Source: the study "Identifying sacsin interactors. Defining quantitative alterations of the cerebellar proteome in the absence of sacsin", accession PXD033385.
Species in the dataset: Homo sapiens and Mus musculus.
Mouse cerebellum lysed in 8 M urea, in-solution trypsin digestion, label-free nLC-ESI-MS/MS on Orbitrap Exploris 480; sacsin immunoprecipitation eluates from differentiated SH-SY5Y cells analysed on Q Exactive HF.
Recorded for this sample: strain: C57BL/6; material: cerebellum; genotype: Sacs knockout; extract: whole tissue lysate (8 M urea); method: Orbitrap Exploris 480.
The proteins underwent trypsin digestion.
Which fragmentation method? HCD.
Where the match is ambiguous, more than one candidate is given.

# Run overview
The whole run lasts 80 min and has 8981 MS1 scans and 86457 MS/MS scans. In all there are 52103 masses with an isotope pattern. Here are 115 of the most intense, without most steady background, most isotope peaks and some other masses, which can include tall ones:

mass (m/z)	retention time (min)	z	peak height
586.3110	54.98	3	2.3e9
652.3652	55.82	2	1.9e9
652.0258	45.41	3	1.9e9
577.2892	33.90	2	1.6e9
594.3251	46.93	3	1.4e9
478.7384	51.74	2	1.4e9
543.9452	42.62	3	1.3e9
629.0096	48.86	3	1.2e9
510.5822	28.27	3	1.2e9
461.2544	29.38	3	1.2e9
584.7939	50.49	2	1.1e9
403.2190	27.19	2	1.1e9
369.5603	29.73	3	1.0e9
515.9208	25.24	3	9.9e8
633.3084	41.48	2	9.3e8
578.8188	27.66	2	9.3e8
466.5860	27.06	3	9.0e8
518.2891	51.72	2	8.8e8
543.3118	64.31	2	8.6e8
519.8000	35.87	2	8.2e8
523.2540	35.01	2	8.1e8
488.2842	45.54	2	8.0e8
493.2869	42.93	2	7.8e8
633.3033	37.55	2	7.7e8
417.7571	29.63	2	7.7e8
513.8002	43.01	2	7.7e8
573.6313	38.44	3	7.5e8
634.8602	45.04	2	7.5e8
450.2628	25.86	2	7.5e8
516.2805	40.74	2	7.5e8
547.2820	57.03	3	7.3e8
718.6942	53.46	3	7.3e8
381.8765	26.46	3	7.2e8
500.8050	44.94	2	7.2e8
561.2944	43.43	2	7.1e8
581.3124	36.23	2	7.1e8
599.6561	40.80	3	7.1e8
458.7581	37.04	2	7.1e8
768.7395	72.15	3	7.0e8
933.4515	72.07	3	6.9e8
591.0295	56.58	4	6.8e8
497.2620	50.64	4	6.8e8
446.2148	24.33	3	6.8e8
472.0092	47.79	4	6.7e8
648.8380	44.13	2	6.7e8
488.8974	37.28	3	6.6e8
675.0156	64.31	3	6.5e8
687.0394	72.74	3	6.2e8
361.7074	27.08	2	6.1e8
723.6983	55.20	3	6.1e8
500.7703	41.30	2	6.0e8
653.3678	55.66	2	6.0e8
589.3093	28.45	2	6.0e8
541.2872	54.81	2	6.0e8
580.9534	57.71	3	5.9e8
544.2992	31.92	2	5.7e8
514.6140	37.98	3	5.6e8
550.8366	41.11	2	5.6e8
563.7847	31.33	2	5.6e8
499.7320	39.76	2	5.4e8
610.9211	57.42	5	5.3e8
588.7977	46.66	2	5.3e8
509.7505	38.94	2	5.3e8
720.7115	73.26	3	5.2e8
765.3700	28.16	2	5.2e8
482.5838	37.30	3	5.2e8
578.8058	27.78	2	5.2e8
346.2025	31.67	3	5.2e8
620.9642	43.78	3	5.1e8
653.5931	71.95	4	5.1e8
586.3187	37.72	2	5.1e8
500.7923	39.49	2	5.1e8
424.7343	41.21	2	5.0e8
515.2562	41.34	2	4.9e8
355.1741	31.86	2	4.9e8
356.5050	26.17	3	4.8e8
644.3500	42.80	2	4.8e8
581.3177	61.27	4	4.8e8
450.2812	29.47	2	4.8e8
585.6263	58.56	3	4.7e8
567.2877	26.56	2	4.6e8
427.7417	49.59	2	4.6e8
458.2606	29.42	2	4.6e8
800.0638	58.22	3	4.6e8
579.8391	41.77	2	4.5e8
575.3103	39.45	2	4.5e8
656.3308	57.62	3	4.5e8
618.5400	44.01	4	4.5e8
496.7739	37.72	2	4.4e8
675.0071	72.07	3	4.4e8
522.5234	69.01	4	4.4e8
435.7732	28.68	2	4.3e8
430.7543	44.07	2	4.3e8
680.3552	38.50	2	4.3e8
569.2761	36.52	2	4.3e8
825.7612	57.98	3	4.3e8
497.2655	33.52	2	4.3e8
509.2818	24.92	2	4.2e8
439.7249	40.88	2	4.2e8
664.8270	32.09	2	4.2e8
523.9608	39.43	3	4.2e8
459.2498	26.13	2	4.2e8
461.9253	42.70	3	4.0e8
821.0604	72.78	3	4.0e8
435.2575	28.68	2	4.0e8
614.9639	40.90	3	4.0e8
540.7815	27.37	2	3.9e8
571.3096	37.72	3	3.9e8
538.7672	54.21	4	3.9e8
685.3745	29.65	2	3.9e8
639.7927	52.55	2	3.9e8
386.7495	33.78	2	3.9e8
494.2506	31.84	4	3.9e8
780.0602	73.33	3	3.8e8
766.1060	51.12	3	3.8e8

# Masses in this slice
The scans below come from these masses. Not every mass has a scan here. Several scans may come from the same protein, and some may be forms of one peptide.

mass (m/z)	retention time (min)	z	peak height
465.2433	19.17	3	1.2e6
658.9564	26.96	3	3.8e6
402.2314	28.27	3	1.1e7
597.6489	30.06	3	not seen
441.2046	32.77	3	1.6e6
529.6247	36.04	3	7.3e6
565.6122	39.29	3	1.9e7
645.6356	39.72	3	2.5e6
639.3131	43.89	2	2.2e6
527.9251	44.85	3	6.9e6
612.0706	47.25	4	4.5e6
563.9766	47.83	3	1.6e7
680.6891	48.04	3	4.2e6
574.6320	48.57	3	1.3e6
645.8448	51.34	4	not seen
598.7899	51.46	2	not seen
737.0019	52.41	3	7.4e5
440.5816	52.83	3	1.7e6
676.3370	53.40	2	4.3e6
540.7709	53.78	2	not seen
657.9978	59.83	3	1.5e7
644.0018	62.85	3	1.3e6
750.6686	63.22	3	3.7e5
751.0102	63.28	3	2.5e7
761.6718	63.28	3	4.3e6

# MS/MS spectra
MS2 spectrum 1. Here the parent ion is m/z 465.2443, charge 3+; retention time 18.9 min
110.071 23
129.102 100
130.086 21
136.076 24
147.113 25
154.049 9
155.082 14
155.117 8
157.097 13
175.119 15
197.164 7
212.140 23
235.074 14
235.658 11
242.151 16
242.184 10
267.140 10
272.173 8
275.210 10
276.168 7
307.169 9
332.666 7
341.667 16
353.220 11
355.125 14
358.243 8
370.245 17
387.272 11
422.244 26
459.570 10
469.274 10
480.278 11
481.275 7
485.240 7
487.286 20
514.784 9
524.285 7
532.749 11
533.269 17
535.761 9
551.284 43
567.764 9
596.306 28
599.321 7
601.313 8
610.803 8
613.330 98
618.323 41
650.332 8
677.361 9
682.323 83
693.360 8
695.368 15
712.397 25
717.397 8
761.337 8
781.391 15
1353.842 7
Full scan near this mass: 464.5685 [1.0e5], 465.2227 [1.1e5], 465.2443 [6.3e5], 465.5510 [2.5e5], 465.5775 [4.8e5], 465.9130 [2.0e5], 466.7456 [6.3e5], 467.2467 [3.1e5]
Assignments: 129.102 is y1-H2O, 130.086 is y1-NH3, 147.113 is y1, 242.151 is internal LQ, 242.184 is b2, 267.140 is y4-H2O++, 275.210 is y2, 307.169 is b5++, 332.666 is y5-H2O++, 341.667 is y5++, 353.220 is b3-NH3, 358.243 is y3-CH4SO, 370.245 is b3, 422.244 is y3, 459.570 is precursor-NH3+++, 481.275 is b4-NH3, 487.286 is y4-CH4SO, 533.269 is y4-H2O, 551.284 is y4, 567.764 is y9-H2O++, 596.306 is b5-NH3, 613.330 is b5, 682.323 is y5, 695.368 is b6-NH3, 712.397 is b6, 717.397 is y6-CH4SO, 781.391 is y6
Possible identities:
- KLQQDVMEM(ox)KK (99%)
Protein: Kinesin-like protein KIF21A (Kif21a, Q9QXL2)

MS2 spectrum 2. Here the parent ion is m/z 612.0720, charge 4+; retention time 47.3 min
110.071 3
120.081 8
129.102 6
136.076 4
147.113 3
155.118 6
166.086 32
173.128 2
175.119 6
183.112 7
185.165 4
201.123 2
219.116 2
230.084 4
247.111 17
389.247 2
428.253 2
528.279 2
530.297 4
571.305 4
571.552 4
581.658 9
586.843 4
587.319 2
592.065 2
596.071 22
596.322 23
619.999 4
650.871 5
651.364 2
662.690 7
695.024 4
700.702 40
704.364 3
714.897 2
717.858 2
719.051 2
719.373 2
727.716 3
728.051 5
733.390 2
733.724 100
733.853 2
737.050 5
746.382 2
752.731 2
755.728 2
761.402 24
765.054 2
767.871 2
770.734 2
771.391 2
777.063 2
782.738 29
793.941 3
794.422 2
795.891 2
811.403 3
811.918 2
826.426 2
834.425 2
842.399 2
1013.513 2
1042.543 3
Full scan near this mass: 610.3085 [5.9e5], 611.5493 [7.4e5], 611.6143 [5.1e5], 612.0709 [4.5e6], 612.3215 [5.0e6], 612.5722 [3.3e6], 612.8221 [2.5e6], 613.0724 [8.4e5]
Assignments: 175.119 is y1, 183.112 is b2-CH4SO, 219.116 is a2, 247.111 is b2, 389.247 is y3, 530.297 is y9++, 581.658 is y15+++, 586.843 is y10++, 587.319 is y5-H2O, 596.071 is precursor-CH4SO++++, 596.322 is precursor-CH4SO++++ isotope, 619.999 is y16+++, 650.871 is y11++, 662.690 is y17+++, 700.702 is y18+++, 714.897 is y12++, 733.724 is y19+++, 782.738 is y20+++, 793.941 is y14++
Possible identities:
- VM(ox)VNQDRASQQINALRSEITR (99%)
Protein: Kinesin-like protein KIF21A (Kif21a, Q9QXL2)

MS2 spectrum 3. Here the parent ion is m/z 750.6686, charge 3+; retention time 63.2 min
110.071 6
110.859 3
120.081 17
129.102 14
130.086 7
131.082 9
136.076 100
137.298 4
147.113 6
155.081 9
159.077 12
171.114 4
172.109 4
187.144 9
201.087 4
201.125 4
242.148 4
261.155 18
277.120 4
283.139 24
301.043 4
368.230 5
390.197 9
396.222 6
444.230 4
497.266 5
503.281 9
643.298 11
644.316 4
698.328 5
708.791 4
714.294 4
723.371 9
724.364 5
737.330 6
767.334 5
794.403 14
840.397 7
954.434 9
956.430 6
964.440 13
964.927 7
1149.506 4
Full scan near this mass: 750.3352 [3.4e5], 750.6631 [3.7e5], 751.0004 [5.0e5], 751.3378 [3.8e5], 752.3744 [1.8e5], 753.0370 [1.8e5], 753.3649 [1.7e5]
Assignments: 120.081 is Imm-F, 129.102 is y1-H2O, 130.086 is y1-NH3, 131.082 is y3++, 136.076 is Imm-Y, 147.113 is y1, 159.077 is b2, 242.148 is internal QI, 261.155 is y3, 277.120 is internal YP(ox), 390.197 is y4, 503.281 is y5, 708.791 is y13++, 723.371 is y7, 794.403 is y8, 954.434 is y9, 956.430 is y18-NH3++, 964.927 is y18++, 1149.506 is b11
Possible identities:
- SAYP(ox)GQITSN(-nh3)MFC(cam)AGYLEGGK (35%)
- SAYPGQITSN(-nh3)M(ox)FC(cam)AGYLEGGK (25%)
- SAYPGQ(-nh3)ITSNM(ox)FC(cam)AGYLEGGK (10%)
The fragments leave the site open.
Protein: Serine protease 1 (PRSS1, P00760, Bos taurus), a common contaminant, if the peptide is right

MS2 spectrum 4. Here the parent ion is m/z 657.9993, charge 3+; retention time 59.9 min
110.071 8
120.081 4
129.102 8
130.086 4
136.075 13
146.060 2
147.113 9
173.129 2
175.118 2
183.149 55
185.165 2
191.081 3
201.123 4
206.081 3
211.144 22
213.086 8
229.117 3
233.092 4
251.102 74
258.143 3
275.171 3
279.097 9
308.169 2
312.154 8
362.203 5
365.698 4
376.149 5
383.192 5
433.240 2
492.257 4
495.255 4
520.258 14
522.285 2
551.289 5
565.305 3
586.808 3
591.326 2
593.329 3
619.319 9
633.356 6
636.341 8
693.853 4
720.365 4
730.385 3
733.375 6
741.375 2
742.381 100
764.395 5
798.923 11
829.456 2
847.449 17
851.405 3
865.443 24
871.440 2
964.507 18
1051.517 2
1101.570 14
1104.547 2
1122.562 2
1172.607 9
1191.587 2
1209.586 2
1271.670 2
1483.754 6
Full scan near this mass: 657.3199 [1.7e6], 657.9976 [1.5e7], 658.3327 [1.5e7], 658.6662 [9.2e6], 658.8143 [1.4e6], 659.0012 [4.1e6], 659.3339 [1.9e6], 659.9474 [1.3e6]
Assignments: 110.071 is Imm-H, 129.102 is y1-H2O, 130.086 is y1-NH3, 136.075 is Imm-Y, 147.113 is y1, 173.129 is internal VT-CO, 183.149 is internal PL-CO, 201.123 is internal VT, 211.144 is internal PL, 213.086 is internal PD, 251.102 is a2, 258.143 is y2-NH3, 275.171 is y2, 279.097 is b2, 308.169 is internal VAH, 312.154 is internal PDV, 362.203 is y3, 376.149 is b3, 383.192 is internal PDVA, 433.240 is y4, 551.289 is y10++, 565.305 is y16+++, 586.808 is y11++, 593.329 is internal PLPDVA, 619.319 is internal PDVAHV, 633.356 is y6, 636.341 is y12++, 693.853 is y13++, 733.375 is y14-H2O++, 742.381 is y14++, 764.395 is y7, 798.923 is y15++, 847.449 is y16++, 865.443 is y8, 964.507 is y9, 1101.570 is y10, 1172.607 is y11, 1271.670 is y12, 1483.754 is y14
Possible identities:
- DYPLPDVAHVTMLSASQK (99%)
Protein: Cytochrome c oxidase subunit 4 isoform 1, mitochondrial (Cox4i1, P19783)

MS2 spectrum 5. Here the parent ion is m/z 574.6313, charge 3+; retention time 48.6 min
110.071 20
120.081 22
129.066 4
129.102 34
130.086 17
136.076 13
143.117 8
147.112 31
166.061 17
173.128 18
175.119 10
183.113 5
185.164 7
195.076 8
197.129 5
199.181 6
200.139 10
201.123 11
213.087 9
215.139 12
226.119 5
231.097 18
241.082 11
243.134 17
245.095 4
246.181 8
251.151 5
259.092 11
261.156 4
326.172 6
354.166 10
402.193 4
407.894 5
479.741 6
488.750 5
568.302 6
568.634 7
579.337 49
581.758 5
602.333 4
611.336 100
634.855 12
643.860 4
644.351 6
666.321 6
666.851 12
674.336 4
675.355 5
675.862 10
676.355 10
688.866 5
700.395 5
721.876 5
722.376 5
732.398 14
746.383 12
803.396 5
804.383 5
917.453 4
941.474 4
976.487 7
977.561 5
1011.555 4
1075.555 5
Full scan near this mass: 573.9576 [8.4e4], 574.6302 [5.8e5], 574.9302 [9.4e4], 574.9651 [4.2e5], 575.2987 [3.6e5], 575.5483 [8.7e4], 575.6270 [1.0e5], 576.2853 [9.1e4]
Assignments: 120.081 is Imm-F, 129.102 is y1-H2O, 130.086 is y1-NH3, 147.112 is y1, 173.128 is internal VT-CO, 183.113 is internal VT-H2O, 201.123 is internal VT, 215.139 is y4-NH3++, 231.097 is a2, 241.082 is b2-H2O, 243.134 is internal EL, 245.095 is internal PM(ox), 246.181 is y2, 259.092 is b2, 354.166 is b3-H2O, 579.337 is y10-CH4SO++, 602.333 is y10-H2O++, 611.336 is y10++, 643.860 is y11-CH4SO++, 666.851 is y11-H2O++, 675.862 is y11++, 700.395 is y12-CH4SO++, 732.398 is y12++
Possible identities:
- EELEPM(ox)VFREVTVK (90%)
Protein: Prolyl endopeptidase (Prep, Q9QUR6)

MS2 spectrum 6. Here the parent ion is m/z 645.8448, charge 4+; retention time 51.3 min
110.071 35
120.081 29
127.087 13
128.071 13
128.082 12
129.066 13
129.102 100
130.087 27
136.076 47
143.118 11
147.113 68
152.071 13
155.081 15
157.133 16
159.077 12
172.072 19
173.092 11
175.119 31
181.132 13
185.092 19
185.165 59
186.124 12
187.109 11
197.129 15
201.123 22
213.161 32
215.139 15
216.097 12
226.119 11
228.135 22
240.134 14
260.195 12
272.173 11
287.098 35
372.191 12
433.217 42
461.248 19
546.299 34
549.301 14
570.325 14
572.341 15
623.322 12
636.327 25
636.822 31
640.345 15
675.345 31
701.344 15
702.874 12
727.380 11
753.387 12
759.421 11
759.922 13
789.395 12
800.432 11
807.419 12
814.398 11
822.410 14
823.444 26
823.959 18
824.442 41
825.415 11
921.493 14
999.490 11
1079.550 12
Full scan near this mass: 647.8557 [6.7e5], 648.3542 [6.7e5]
Assignments: 110.071 is Imm-H, 175.119 is y1, 228.135 is b2, 433.217 is y4, 546.299 is y5, 549.301 is b14+++, 570.325 is b10++, 675.345 is y6, 702.874 is b12++, 759.421 is b13++, 759.922 is b13++ isotope, 823.444 is b14++
Possible identities:
- INKIENISNLHQLQM(ox)LELGSNR (90%)
Protein: Protein phosphatase 1 regulatory subunit 7 (Ppp1r7, Q3UM45)

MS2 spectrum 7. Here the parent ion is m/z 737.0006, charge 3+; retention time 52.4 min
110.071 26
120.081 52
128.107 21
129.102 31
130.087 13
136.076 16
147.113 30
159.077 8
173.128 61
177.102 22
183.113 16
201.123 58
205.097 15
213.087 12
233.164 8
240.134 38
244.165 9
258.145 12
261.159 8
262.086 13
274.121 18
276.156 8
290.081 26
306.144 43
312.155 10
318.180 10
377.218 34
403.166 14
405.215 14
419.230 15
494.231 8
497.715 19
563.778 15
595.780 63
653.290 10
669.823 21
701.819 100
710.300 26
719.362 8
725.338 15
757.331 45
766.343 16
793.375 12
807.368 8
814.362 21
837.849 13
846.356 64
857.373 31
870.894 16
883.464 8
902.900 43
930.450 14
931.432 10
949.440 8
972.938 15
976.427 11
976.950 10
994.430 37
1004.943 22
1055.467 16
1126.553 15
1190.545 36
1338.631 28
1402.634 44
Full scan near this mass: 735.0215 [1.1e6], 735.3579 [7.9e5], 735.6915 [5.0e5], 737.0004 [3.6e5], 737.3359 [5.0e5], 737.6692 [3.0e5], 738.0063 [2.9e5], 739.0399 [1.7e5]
Assignments: 110.071 is Imm-H, 120.081 is Imm-F, 129.102 is y1-H2O, 130.087 is y1-NH3, 147.113 is y1, 159.077 is internal TG, 173.128 is a2, 177.102 is internal GF-CO, 183.113 is b2-H2O, 201.123 is b2, 205.097 is internal GF, 213.087 is internal PD, 233.164 is internal FL-CO, 240.134 is b3-H2O, 258.145 is b3, 261.159 is internal FL, 262.086 is internal C(cam)E-CO, 274.121 is internal LC(cam), 276.156 is y2, 290.081 is internal C(cam)E, 306.144 is internal TGF, 312.155 is internal DPV, 318.180 is internal GFL, 377.218 is a4, 403.166 is internal LC(cam)E, 405.215 is b4, 419.230 is internal TGFL, 494.231 is y4, 497.715 is y8++, 563.778 is y10-CH4SO++, 595.780 is y10++, 653.290 is y11++, 669.823 is y12-CH4SO++, 701.819 is y12++, 710.300 is y6, 757.331 is y13-H2O++, 766.343 is y13++, 793.375 is y7-CH4SO, 807.368 is b7, 814.362 is y14-CH4SO++, 837.849 is y14-NH3++, 846.356 is y14++, 857.373 is y7, 870.894 is y15-CH4SO++, 902.900 is y15++, 972.938 is y17-CH4SO++, 976.427 is y16++, 994.430 is y8, 1004.943 is y17++, 1055.467 is y18++, 1126.553 is y10-CH4SO, 1190.545 is y10, 1338.631 is y12-CH4SO, 1402.634 is y12
Possible identities:
- VTGFLC(cam)EPDPVHFSEAM(ox)EK (99%)
Protein: Alpha-1,3/1,6-mannosyltransferase ALG2 (Alg2, Q9DBE8)

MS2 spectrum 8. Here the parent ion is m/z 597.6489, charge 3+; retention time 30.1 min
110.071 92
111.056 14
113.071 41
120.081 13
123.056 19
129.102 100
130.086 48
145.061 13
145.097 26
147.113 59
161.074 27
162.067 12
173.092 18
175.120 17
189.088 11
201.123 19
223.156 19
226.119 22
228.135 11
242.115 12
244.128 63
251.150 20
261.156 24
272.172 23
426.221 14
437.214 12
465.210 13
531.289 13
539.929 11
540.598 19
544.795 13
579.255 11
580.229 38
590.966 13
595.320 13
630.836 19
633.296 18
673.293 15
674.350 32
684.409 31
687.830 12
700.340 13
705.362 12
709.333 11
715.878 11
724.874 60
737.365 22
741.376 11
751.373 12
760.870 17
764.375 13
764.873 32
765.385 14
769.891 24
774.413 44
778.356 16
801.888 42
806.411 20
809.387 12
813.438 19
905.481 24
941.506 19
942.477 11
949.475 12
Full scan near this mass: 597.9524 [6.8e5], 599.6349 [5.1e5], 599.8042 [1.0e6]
Assignments: 120.081 is Imm-F, 129.102 is y1-H2O, 130.086 is y1-NH3, 145.061 is b2, 147.113 is y1, 226.119 is b3-H2O, 244.128 is b3, 544.795 is y9++, 595.320 is y10++, 630.836 is y11++, 674.350 is y12++, 684.409 is y6, 700.340 is b14-H2O++, 715.878 is y13-H2O++, 724.874 is y13++, 764.375 is b15-H2O++, 764.873 is b15-NH3++, 774.413 is y14++, 941.506 is y8
Possible identities:
- SGVVTSATFEQPGRQVK (99%)
Protein: CDP-diacylglycerol--glycerol-3-phosphate 3-phosphatidyltransferase, mitochondrial (Pgs1, Q8BHF7)

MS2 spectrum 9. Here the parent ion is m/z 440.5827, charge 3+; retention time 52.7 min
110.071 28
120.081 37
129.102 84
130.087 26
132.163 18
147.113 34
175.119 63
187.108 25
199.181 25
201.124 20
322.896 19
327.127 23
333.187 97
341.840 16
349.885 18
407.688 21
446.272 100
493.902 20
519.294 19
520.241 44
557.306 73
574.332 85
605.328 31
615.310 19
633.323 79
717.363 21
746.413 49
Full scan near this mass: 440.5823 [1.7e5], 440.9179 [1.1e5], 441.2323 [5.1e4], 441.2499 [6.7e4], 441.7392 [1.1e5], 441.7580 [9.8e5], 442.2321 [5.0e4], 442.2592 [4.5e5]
Assignments: 120.081 is Imm-F, 175.119 is y1, 333.187 is y3, 446.272 is y4, 520.241 is b4, 557.306 is y5-NH3, 574.332 is y5, 605.328 is a5, 615.310 is b5-H2O, 633.323 is b5, 746.413 is b6
Possible identities:
- KFDELLQLASR (99%)
Protein: 4'-phosphopantetheine phosphatase (Pank4, Q80YV4)

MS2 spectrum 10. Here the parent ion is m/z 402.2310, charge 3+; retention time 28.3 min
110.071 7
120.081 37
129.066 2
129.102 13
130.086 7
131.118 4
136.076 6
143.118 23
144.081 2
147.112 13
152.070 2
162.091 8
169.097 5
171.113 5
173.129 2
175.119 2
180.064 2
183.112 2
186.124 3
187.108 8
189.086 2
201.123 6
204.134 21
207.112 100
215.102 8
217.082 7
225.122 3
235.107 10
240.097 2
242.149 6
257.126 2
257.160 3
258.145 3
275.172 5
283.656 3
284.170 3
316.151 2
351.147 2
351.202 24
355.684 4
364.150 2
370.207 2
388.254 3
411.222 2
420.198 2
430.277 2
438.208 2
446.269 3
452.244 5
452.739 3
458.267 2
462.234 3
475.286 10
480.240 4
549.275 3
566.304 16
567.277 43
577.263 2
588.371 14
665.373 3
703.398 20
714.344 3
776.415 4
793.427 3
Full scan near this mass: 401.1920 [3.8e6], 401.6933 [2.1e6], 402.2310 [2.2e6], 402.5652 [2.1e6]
Assignments: 110.071 is Imm-H, 129.102 is y1-H2O, 130.086 is y1-NH3, 143.118 is a2, 147.112 is y1, 171.113 is b2, 283.656 is y5++, 284.170 is y2, 452.739 is y8-NH3++, 549.275 is y5-NH3, 566.304 is y5, 665.373 is y6, 793.427 is y7
Possible identities:
- GLLQQVPNAHK (99%)
Protein: Kinesin-like protein KIF21A (Kif21a, Q9QXL2)

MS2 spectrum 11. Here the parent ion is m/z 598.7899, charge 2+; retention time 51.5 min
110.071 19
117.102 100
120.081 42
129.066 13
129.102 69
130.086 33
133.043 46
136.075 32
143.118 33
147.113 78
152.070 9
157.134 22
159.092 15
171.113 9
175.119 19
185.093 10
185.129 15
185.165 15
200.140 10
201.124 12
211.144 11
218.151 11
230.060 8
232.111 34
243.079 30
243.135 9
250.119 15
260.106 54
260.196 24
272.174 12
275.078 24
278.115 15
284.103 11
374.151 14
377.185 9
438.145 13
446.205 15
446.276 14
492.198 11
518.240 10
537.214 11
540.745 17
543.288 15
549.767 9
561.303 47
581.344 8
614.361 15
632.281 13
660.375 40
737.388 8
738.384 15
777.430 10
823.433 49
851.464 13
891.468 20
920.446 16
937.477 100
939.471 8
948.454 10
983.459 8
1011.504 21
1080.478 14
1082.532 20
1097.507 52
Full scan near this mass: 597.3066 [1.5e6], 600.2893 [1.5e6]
Assignments: 129.102 is y1-H2O, 130.086 is y1-NH3, 133.043 is Imm-C(cam), 136.075 is Imm-Y, 147.113 is y1, 159.092 is Imm-W, 232.111 is a2, 250.119 is internal NY-CO, 260.106 is b2, 260.196 is y2, 275.078 is internal C(cam)N, 278.115 is internal NY, 374.151 is b3, 377.185 is internal NYV, 438.145 is internal C(cam)NY, 446.276 is y3, 537.214 is b4, 540.745 is y8-NH3++, 543.288 is y4-H2O, 561.303 is y4, 660.375 is y5, 823.433 is y6, 920.446 is y7-NH3, 937.477 is y7, 1080.478 is y8-NH3, 1097.507 is y8
Possible identities:
- VC(cam)NYVS(fo)WIK (90%)
Protein: Serine protease 1 (PRSS1, P00760, Bos taurus), a common contaminant

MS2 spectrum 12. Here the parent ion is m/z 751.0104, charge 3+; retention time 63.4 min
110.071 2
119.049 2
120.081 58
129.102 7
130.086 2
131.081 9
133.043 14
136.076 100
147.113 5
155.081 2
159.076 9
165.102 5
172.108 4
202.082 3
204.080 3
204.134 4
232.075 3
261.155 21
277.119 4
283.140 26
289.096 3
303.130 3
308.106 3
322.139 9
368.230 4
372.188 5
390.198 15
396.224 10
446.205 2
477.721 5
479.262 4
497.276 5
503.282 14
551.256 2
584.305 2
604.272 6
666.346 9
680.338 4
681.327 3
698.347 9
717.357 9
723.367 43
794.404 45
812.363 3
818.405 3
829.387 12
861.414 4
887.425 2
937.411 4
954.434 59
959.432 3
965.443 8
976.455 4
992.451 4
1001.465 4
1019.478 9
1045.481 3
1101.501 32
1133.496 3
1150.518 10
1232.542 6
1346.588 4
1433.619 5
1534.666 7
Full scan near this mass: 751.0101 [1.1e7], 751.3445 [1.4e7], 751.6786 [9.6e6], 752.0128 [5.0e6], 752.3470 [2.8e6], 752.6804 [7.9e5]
Assignments: 120.081 is Imm-F, 129.102 is y1-H2O, 130.086 is y1-NH3, 131.081 is y3++, 133.043 is Imm-C(cam), 136.076 is Imm-Y, 147.113 is y1, 155.081 is internal PG, 159.076 is b2, 202.082 is internal SN, 204.080 is internal C(cam)A-CO, 204.134 is y2, 232.075 is internal C(cam)A, 261.155 is y3, 283.140 is internal PGQ, 289.096 is internal C(cam)AG, 303.130 is internal TSN, 308.106 is internal FC(cam), 322.139 is b3, 372.188 is y4-H2O, 390.198 is y4, 396.224 is internal PGQI, 446.205 is internal YPGQ, 477.721 is y9++, 503.282 is y5, 551.256 is y10++, 584.305 is internal PGQITS, 604.272 is b6, 666.346 is y6, 717.357 is b7, 723.367 is y7, 794.404 is y8, 818.405 is b8, 887.425 is b9-H2O, 937.411 is y9-NH3, 954.434 is y9, 965.443 is y18++, 1001.465 is b10-H2O, 1019.478 is b10, 1101.501 is y10, 1133.496 is b11-NH3, 1150.518 is b11, 1232.542 is y11, 1346.588 is y12, 1433.619 is y13, 1534.666 is y14
Possible identities:
- SAYPGQITSNMFC(cam)AGYLEGGK (99%)
Protein: Serine protease 1 (PRSS1, P00760, Bos taurus), a common contaminant

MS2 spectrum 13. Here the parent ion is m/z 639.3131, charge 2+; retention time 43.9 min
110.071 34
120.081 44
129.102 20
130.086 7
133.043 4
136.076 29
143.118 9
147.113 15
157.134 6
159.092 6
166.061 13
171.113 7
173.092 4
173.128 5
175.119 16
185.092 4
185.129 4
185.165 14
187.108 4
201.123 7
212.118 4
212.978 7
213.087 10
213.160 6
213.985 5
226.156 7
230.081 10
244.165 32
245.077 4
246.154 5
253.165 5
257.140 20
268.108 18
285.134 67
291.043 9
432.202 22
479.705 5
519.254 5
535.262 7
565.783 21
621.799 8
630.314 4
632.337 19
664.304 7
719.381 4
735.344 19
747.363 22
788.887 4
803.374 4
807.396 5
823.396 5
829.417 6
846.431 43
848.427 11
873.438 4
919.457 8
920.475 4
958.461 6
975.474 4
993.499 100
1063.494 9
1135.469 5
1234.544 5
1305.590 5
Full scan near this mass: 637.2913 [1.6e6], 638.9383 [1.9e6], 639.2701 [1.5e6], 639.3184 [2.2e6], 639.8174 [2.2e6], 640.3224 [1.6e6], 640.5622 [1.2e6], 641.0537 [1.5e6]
Assignments: 110.071 is Imm-H, 120.081 is Imm-F, 157.134 is internal LA-CO, 175.119 is y1, 185.129 is internal LA, 257.140 is a2, 285.134 is b2, 432.202 is b3, 519.254 is y5, 565.783 is y10++, 630.314 is precursor-H2O++, 632.337 is y6, 747.363 is y7, 846.431 is y8, 993.499 is y9
Possible identities:
- FHFVDLAGSER (90%)
Protein: Kinesin-like protein KIF21A (Kif21a, Q9QXL2) (or a close relative)

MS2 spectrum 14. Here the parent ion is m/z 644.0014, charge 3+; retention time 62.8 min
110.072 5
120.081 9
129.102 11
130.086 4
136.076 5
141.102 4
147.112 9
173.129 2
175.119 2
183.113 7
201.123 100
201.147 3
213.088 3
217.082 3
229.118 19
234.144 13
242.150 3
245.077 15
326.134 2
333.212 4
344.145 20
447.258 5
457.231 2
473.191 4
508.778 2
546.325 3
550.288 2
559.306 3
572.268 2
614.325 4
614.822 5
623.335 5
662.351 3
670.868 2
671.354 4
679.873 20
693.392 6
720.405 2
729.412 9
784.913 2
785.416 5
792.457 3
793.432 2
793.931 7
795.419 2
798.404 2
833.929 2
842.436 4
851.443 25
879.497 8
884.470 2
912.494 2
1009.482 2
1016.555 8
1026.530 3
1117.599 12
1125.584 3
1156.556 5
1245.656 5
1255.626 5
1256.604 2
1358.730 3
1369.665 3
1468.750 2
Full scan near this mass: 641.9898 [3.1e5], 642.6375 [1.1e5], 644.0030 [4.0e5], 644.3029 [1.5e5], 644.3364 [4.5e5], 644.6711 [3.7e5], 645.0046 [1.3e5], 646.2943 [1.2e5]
Assignments: 110.072 is Imm-H, 120.081 is Imm-F, 129.102 is y1-H2O, 130.086 is y1-NH3, 147.112 is y1, 201.123 is a2, 217.082 is internal DE-CO, 229.118 is b2, 234.144 is y2, 242.150 is internal LQ, 245.077 is internal DE, 326.134 is b3-H2O, 333.212 is y3, 344.145 is b3, 447.258 is y4, 457.231 is internal LDEV, 473.191 is b4, 508.778 is y9++, 546.325 is y5, 559.306 is y10++, 614.325 is y11-H2O++, 614.822 is y11-NH3++, 623.335 is y11++, 670.868 is y12-H2O++, 671.354 is y12-NH3++, 679.873 is y12++, 693.392 is y6, 720.405 is y13-H2O++, 729.412 is y13++, 784.913 is y14-H2O++, 785.416 is y14-NH3++, 792.457 is y7, 793.931 is y14++, 842.436 is y15-H2O++, 851.443 is y15++, 879.497 is y8, 1016.555 is y9, 1117.599 is y10, 1245.656 is y11, 1358.730 is y12
Possible identities:
- DLDEVLQTHSVFVNVSK (99%)
Protein: Ribosome maturation protein SBDS (Sbds, P70122)

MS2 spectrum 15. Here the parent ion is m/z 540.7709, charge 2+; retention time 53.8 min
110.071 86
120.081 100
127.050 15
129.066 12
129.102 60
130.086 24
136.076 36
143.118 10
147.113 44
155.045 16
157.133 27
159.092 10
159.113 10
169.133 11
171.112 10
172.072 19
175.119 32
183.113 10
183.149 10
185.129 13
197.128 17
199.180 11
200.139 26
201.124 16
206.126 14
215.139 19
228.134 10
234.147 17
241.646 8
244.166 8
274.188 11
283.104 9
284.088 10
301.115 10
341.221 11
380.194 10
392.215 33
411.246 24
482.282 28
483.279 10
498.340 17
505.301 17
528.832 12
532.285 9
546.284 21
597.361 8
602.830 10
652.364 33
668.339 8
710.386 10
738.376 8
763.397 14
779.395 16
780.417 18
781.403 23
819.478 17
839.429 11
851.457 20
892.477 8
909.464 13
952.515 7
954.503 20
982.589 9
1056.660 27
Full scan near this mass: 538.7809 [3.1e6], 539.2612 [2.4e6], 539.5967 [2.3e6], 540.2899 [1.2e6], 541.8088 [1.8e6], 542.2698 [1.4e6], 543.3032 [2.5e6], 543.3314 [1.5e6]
Assignments: 120.081 is Imm-F, 129.102 is y1-H2O, 130.086 is y1-NH3, 147.113 is y1, 155.045 is b2-NH3, 172.072 is b2, 234.147 is y2, 283.104 is b3-H2O, 284.088 is b3-NH3, 301.115 is b3, 392.215 is y4, 505.301 is y5, 652.364 is y6, 763.397 is y7-NH3, 780.417 is y7, 909.464 is y8
Possible identities:
- GNEQFISASK (99%)
Protein: Serine protease 1 (PRSS1, P00760, Bos taurus), a common contaminant

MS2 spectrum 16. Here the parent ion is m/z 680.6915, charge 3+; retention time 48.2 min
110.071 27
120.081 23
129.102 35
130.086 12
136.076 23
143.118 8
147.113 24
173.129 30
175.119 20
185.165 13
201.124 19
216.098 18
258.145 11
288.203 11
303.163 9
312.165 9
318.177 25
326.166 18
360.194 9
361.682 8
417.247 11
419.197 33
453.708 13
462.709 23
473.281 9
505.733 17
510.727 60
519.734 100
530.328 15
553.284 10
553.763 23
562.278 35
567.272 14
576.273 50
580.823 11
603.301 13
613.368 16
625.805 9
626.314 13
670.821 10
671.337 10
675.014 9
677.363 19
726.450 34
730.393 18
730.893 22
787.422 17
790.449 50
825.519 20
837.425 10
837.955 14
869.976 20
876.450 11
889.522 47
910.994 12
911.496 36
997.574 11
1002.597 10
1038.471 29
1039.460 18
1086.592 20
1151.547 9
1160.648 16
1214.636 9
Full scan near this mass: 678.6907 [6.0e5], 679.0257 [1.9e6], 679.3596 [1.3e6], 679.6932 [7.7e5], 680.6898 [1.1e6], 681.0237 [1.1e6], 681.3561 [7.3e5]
Assignments: 110.071 is Imm-H, 129.102 is y1-H2O, 130.086 is y1-NH3, 147.113 is y1, 318.177 is y3, 326.166 is b5++, 360.194 is internal VIM(ox), 361.682 is b6++, 417.247 is y4, 419.197 is b7++, 453.708 is b8-H2O++, 462.709 is b8++, 473.281 is internal IVIM(ox), 510.727 is b9-H2O++, 519.734 is b9++, 530.328 is y5, 567.272 is b10-H2O++, 576.273 is b10++, 613.368 is y6-CH4SO, 625.805 is b11++, 675.014 is precursor-NH3+++, 677.363 is y6, 726.450 is y7-CH4SO, 790.449 is y7, 825.519 is y8-CH4SO, 889.522 is y8, 1002.597 is y9, 1038.471 is b9, 1151.547 is b10
Possible identities:
- ELRDHADSNIVIM(ox)LVGNK (99%)
Protein: Ras-related protein Rab-11B (Rab11b, P46638) (or a close relative)

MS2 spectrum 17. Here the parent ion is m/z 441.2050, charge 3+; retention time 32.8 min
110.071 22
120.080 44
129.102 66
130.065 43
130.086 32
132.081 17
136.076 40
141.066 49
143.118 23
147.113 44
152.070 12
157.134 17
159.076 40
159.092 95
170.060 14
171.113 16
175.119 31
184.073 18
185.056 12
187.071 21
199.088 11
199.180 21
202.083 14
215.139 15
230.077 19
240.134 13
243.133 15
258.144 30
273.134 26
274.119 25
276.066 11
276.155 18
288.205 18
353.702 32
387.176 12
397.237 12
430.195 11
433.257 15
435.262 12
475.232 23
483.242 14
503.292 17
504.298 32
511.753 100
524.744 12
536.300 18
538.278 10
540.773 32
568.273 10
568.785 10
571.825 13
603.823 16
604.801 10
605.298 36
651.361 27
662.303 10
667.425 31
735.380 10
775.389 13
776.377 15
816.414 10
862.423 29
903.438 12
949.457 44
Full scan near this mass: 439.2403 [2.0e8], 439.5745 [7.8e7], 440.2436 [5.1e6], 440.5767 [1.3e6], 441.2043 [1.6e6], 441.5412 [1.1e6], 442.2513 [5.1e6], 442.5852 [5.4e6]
Assignments: 129.102 is y1-H2O, 130.086 is y1-NH3, 147.113 is y1, 159.076 is a2, 159.092 is Imm-W, 187.071 is b2, 258.144 is y2-H2O, 276.155 is y2, 475.232 is y8++, 568.273 is y9++, 662.303 is y5, 775.389 is y6, 862.423 is y7, 949.457 is y8
Possible identities:
- ADWSSLS(fo)RDEK (85%)
Protein: Cytochrome c oxidase subunit 4 isoform 1, mitochondrial (Cox4i1, P19783)

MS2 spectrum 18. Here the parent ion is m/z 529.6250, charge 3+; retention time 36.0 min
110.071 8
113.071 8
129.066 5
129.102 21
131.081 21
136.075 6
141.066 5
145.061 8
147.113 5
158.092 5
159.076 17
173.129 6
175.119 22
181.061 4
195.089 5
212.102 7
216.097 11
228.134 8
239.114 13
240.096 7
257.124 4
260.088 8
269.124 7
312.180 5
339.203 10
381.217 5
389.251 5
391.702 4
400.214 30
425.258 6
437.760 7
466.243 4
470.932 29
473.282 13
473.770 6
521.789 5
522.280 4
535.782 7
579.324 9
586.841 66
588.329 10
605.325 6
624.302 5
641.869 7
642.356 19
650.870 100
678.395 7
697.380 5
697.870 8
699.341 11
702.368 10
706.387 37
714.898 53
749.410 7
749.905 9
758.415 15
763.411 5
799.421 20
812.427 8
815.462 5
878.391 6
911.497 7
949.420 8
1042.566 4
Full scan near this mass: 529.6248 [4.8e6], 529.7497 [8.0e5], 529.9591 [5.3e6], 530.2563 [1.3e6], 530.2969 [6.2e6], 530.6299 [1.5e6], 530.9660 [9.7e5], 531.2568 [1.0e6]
Against scan 2, this peptide measures about 858.41 Da lighter. The peaks in common include that scan's y1, y3, y10++, y11++ and y12++.
Assignments: 131.081 is a2, 141.066 is b2-H2O, 158.092 is y1-NH3, 159.076 is b2, 175.119 is y1, 216.097 is internal SQ, 228.134 is internal IN, 257.124 is internal QQ, 269.124 is b3-H2O, 381.217 is y6++, 389.251 is y3, 437.760 is y7++, 473.282 is y8++, 521.789 is y9-NH3++, 586.841 is y10++, 605.325 is y5, 641.869 is y11-H2O++, 642.356 is y11-NH3++, 650.870 is y11++, 697.870 is b13-H2O++, 706.387 is y12-NH3++, 714.898 is y12++, 749.410 is y13-H2O++, 749.905 is y13-NH3++, 758.415 is y13++, 1042.566 is y9-NH3
Possible identities:
- ASQQINALRSEITR (99%)
Protein: Kinesin-like protein KIF21A (Kif21a, Q9QXL2)

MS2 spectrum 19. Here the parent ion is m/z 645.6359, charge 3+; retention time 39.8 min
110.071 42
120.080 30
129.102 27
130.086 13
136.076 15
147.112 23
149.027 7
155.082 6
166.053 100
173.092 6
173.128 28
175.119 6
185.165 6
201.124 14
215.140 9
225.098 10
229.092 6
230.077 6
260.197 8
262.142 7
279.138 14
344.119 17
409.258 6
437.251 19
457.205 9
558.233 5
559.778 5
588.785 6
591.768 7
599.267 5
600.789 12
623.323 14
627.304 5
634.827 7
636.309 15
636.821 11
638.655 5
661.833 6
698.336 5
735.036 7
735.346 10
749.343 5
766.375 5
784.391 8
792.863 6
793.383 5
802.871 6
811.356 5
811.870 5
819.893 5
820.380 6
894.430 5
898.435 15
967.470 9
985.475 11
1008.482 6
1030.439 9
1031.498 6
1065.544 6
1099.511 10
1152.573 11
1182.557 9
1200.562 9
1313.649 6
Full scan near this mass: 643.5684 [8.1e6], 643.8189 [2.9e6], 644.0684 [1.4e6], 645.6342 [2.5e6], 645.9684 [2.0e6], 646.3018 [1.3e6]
Assignments: 110.071 is Imm-H, 136.076 is Imm-Y, 166.053 is y1, 173.128 is a2, 201.124 is b2, 215.140 is y2-CH4SO, 229.092 is internal NN, 230.077 is internal ND, 279.138 is y2, 344.119 is internal NND, 409.258 is a4, 437.251 is b4, 457.205 is internal LNND, 600.789 is b11++, 784.391 is b7, 820.380 is b15-NH3++, 898.435 is b8, 967.470 is b9-H2O, 985.475 is b9, 1099.511 is b10, 1182.557 is b11-H2O, 1200.562 is b11, 1313.649 is b12
Possible identities:
- SIVHPSYNSNTLNNDIM(ox) (99%)
Protein: Serine protease 1 (PRSS1, P00760, Bos taurus), a common contaminant

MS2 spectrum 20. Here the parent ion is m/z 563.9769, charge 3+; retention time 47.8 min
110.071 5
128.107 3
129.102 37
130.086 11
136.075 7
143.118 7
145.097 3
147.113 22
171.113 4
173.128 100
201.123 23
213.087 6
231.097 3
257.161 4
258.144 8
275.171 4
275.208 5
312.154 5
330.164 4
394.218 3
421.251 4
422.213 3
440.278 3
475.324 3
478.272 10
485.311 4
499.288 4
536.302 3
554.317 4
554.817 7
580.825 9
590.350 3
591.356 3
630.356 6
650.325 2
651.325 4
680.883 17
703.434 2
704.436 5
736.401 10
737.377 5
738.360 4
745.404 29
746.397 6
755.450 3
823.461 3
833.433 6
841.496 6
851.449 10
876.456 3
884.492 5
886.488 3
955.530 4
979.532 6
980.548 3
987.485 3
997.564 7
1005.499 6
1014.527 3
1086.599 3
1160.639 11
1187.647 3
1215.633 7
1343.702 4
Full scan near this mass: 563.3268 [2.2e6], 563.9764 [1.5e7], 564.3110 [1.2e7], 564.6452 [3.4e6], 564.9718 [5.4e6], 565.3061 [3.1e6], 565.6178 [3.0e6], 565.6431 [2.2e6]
Assignments: 129.102 is y1-H2O, 130.086 is y1-NH3, 136.075 is Imm-Y, 147.113 is y1, 173.128 is a2, 201.123 is b2, 213.087 is internal ET-H2O, 231.097 is internal ET, 257.161 is y2-H2O, 258.144 is y2-NH3, 275.171 is y2, 312.154 is b3-H2O, 330.164 is b3, 485.311 is y4, 499.288 is y8++, 580.825 is y9++, 630.356 is y10++, 680.883 is y11++, 736.401 is y12-H2O++, 745.404 is y12++, 755.450 is y6, 884.492 is y7, 980.548 is y8-NH3, 997.564 is y8, 1160.639 is y9
Possible identities:
- SLETVYLERNPLQK (99%)
Protein: Protein phosphatase 1 regulatory subunit 7 (Ppp1r7, Q3UM45)

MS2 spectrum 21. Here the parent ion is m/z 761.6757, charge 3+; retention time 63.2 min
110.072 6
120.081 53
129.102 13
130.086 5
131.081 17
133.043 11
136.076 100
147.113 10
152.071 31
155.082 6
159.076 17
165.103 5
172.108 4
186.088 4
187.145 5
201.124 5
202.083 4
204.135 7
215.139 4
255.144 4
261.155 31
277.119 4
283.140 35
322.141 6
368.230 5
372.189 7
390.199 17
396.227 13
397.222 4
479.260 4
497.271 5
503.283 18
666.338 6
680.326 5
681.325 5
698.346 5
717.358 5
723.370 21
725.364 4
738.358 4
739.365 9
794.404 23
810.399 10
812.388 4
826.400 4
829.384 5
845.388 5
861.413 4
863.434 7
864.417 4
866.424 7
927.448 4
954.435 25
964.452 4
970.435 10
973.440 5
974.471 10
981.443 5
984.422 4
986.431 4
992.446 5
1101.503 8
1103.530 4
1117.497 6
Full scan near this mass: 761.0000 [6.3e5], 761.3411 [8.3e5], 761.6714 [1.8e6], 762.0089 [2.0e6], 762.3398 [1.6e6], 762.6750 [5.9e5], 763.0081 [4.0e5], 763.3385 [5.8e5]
Assignments: 120.081 is Imm-F, 129.102 is y1-H2O, 130.086 is y1-NH3, 131.081 is y3++, 133.043 is Imm-C(cam), 136.076 is Imm-Y, 147.113 is y1, 159.076 is b2, 186.088 is internal GQ, 187.145 is internal IT-CO, 202.083 is internal SN, 204.135 is y2, 215.139 is internal IT, 261.155 is y3, 277.119 is internal YP(ox), 322.141 is b3, 372.189 is y4-H2O, 390.199 is y4, 503.283 is y5, 723.370 is y7, 794.404 is y8, 954.435 is y9, 981.443 is y18++, 1101.503 is y10
Possible identities:
- SAYP(ox)GQITSNM(ox)FC(cam)AGYLEGGK (30%)
Protein: Serine protease 1 (PRSS1, P00760, Bos taurus), a common contaminant, if the peptide is right

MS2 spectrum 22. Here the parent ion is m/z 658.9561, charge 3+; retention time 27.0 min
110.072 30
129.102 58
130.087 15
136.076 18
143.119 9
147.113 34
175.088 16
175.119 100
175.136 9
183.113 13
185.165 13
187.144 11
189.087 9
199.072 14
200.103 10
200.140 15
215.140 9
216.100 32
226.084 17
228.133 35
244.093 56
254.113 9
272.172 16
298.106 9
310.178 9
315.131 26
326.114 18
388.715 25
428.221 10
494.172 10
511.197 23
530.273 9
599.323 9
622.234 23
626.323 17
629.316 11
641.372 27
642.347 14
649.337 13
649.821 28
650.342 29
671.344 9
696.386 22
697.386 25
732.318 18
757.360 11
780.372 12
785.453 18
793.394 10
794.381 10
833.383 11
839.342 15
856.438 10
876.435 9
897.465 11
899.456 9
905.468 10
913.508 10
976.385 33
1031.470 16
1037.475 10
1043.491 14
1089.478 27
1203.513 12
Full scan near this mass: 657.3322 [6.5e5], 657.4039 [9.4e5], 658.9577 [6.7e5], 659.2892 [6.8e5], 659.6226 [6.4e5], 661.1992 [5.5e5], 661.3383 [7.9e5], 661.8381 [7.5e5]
Assignments: 110.072 is Imm-H, 175.119 is y1, 216.100 is a2, 226.084 is b2-H2O, 244.093 is b2, 298.106 is b3-NH3, 315.131 is b3, 326.114 is y2, 428.221 is b4, 494.172 is y4-NH3, 511.197 is y4, 622.234 is y5-H2O, 839.342 is y7, 1037.475 is b10
Possible identities:
- NEAIQAAHDSVAQEGQC(triox)R (40%)
Protein: Ubiquitin carboxyl-terminal hydrolase isozyme L1 (Uchl1, Q9R0P9), if the peptide is right

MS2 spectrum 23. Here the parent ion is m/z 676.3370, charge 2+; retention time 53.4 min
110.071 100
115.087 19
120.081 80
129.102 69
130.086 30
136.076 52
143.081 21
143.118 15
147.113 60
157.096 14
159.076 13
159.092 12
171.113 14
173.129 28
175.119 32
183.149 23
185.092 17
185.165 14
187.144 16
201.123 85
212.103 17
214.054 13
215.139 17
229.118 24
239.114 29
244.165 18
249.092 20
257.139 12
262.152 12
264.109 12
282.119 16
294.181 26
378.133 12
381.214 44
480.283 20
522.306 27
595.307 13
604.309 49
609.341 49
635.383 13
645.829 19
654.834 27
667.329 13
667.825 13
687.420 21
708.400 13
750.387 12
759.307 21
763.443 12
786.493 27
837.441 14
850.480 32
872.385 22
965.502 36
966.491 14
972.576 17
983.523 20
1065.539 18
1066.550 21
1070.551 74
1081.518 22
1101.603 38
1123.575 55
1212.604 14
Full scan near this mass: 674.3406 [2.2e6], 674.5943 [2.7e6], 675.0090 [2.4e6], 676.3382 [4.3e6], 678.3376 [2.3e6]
Assignments: 110.071 is Imm-H, 120.081 is Imm-F, 129.102 is y1-H2O, 130.086 is y1-NH3, 147.113 is y1, 264.109 is b2-H2O, 282.119 is b2, 294.181 is y2, 381.214 is y3, 480.283 is y4, 595.307 is y10-H2O++, 604.309 is y10++, 667.329 is precursor-H2O++, 667.825 is precursor-NH3++, 759.307 is b6, 850.480 is y7-H2O, 872.385 is b7, 965.502 is y8-H2O, 966.491 is y8-NH3, 983.523 is y8, 1070.551 is y9
Possible identities:
- (carb)-THSDQFLVSFK (85%)
Protein: ATP synthase F(1) complex subunit gamma, mitochondrial (Atp5f1c, Q91VR2)

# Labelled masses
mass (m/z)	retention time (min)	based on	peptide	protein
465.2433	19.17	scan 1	KLQQDVMEM(ox)KK	Kif21a
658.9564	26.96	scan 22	NEAIQAAHDSVAQEGQC(triox)R (only a guess)	Uchl1, if the peptide is right
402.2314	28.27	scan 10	GLLQQVPNAHK	Kif21a
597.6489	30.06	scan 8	SGVVTSATFEQPGRQVK	Pgs1
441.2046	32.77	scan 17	ADWSSLS(fo)RDEK	Cox4i1
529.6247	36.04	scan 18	ASQQINALRSEITR	Kif21a
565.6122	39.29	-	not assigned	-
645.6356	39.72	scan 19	SIVHPSYNSNTLNNDIM(ox)	PRSS1 of Bos taurus, a contaminant
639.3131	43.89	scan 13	FHFVDLAGSER	Kif21a (or a close relative)
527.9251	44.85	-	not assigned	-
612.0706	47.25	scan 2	VM(ox)VNQDRASQQINALRSEITR	Kif21a
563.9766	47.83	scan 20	SLETVYLERNPLQK	Ppp1r7
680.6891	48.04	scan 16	ELRDHADSNIVIM(ox)LVGNK	Rab11b (or a close relative)
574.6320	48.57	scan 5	EELEPM(ox)VFREVTVK	Prep
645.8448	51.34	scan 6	INKIENISNLHQLQM(ox)LELGSNR	Ppp1r7
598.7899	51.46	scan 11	VC(cam)NYVS(fo)WIK	PRSS1 of Bos taurus, a contaminant
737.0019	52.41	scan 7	VTGFLC(cam)EPDPVHFSEAM(ox)EK	Alg2
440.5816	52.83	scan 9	KFDELLQLASR	Pank4
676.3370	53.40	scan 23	(carb)-THSDQFLVSFK	Atp5f1c
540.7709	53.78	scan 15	GNEQFISASK	PRSS1 of Bos taurus, a contaminant
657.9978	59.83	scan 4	DYPLPDVAHVTMLSASQK	Cox4i1
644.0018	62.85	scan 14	DLDEVLQTHSVFVNVSK	Sbds
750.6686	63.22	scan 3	SAYP(ox)GQITSN(-nh3)MFC(cam)AGYLEGGK (only a guess)	PRSS1 of Bos taurus, a contaminant, if the peptide is right
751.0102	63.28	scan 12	SAYPGQITSNMFC(cam)AGYLEGGK	PRSS1 of Bos taurus, a contaminant
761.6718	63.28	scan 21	SAYP(ox)GQITSNM(ox)FC(cam)AGYLEGGK (only a guess)	PRSS1 of Bos taurus, a contaminant, if the peptide is right

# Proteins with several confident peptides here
- Scans 1, 2, 10, 13 and 18: 5 peptides of Kinesin-like protein KIF21A (Kif21a, Q9QXL2). These scans cover residues 270-280, 375-395, 760-770 and 1572-1582 of its 1672 residues. 1 of the peptides could also come from a close relative.
- Scans 4 and 17: 2 peptides of Cytochrome c oxidase subunit 4 isoform 1, mitochondrial (Cox4i1, P19783). These scans cover residues 43-60 and 68-78 of its 169 residues.
- Scans 6 and 20: 2 peptides of Protein phosphatase 1 regulatory subunit 7 (Ppp1r7, Q3UM45). These scans cover residues 177-198 and 323-336 of its 361 residues.
- Scans 11, 12, 15 and 19: 4 peptides of Serine protease 1 (PRSS1, P00760, Bos taurus), a common contaminant. These scans cover residues 83-109, 173-193 and 232-240 of its 246 residues. Scans 3 and 21 may belong here too.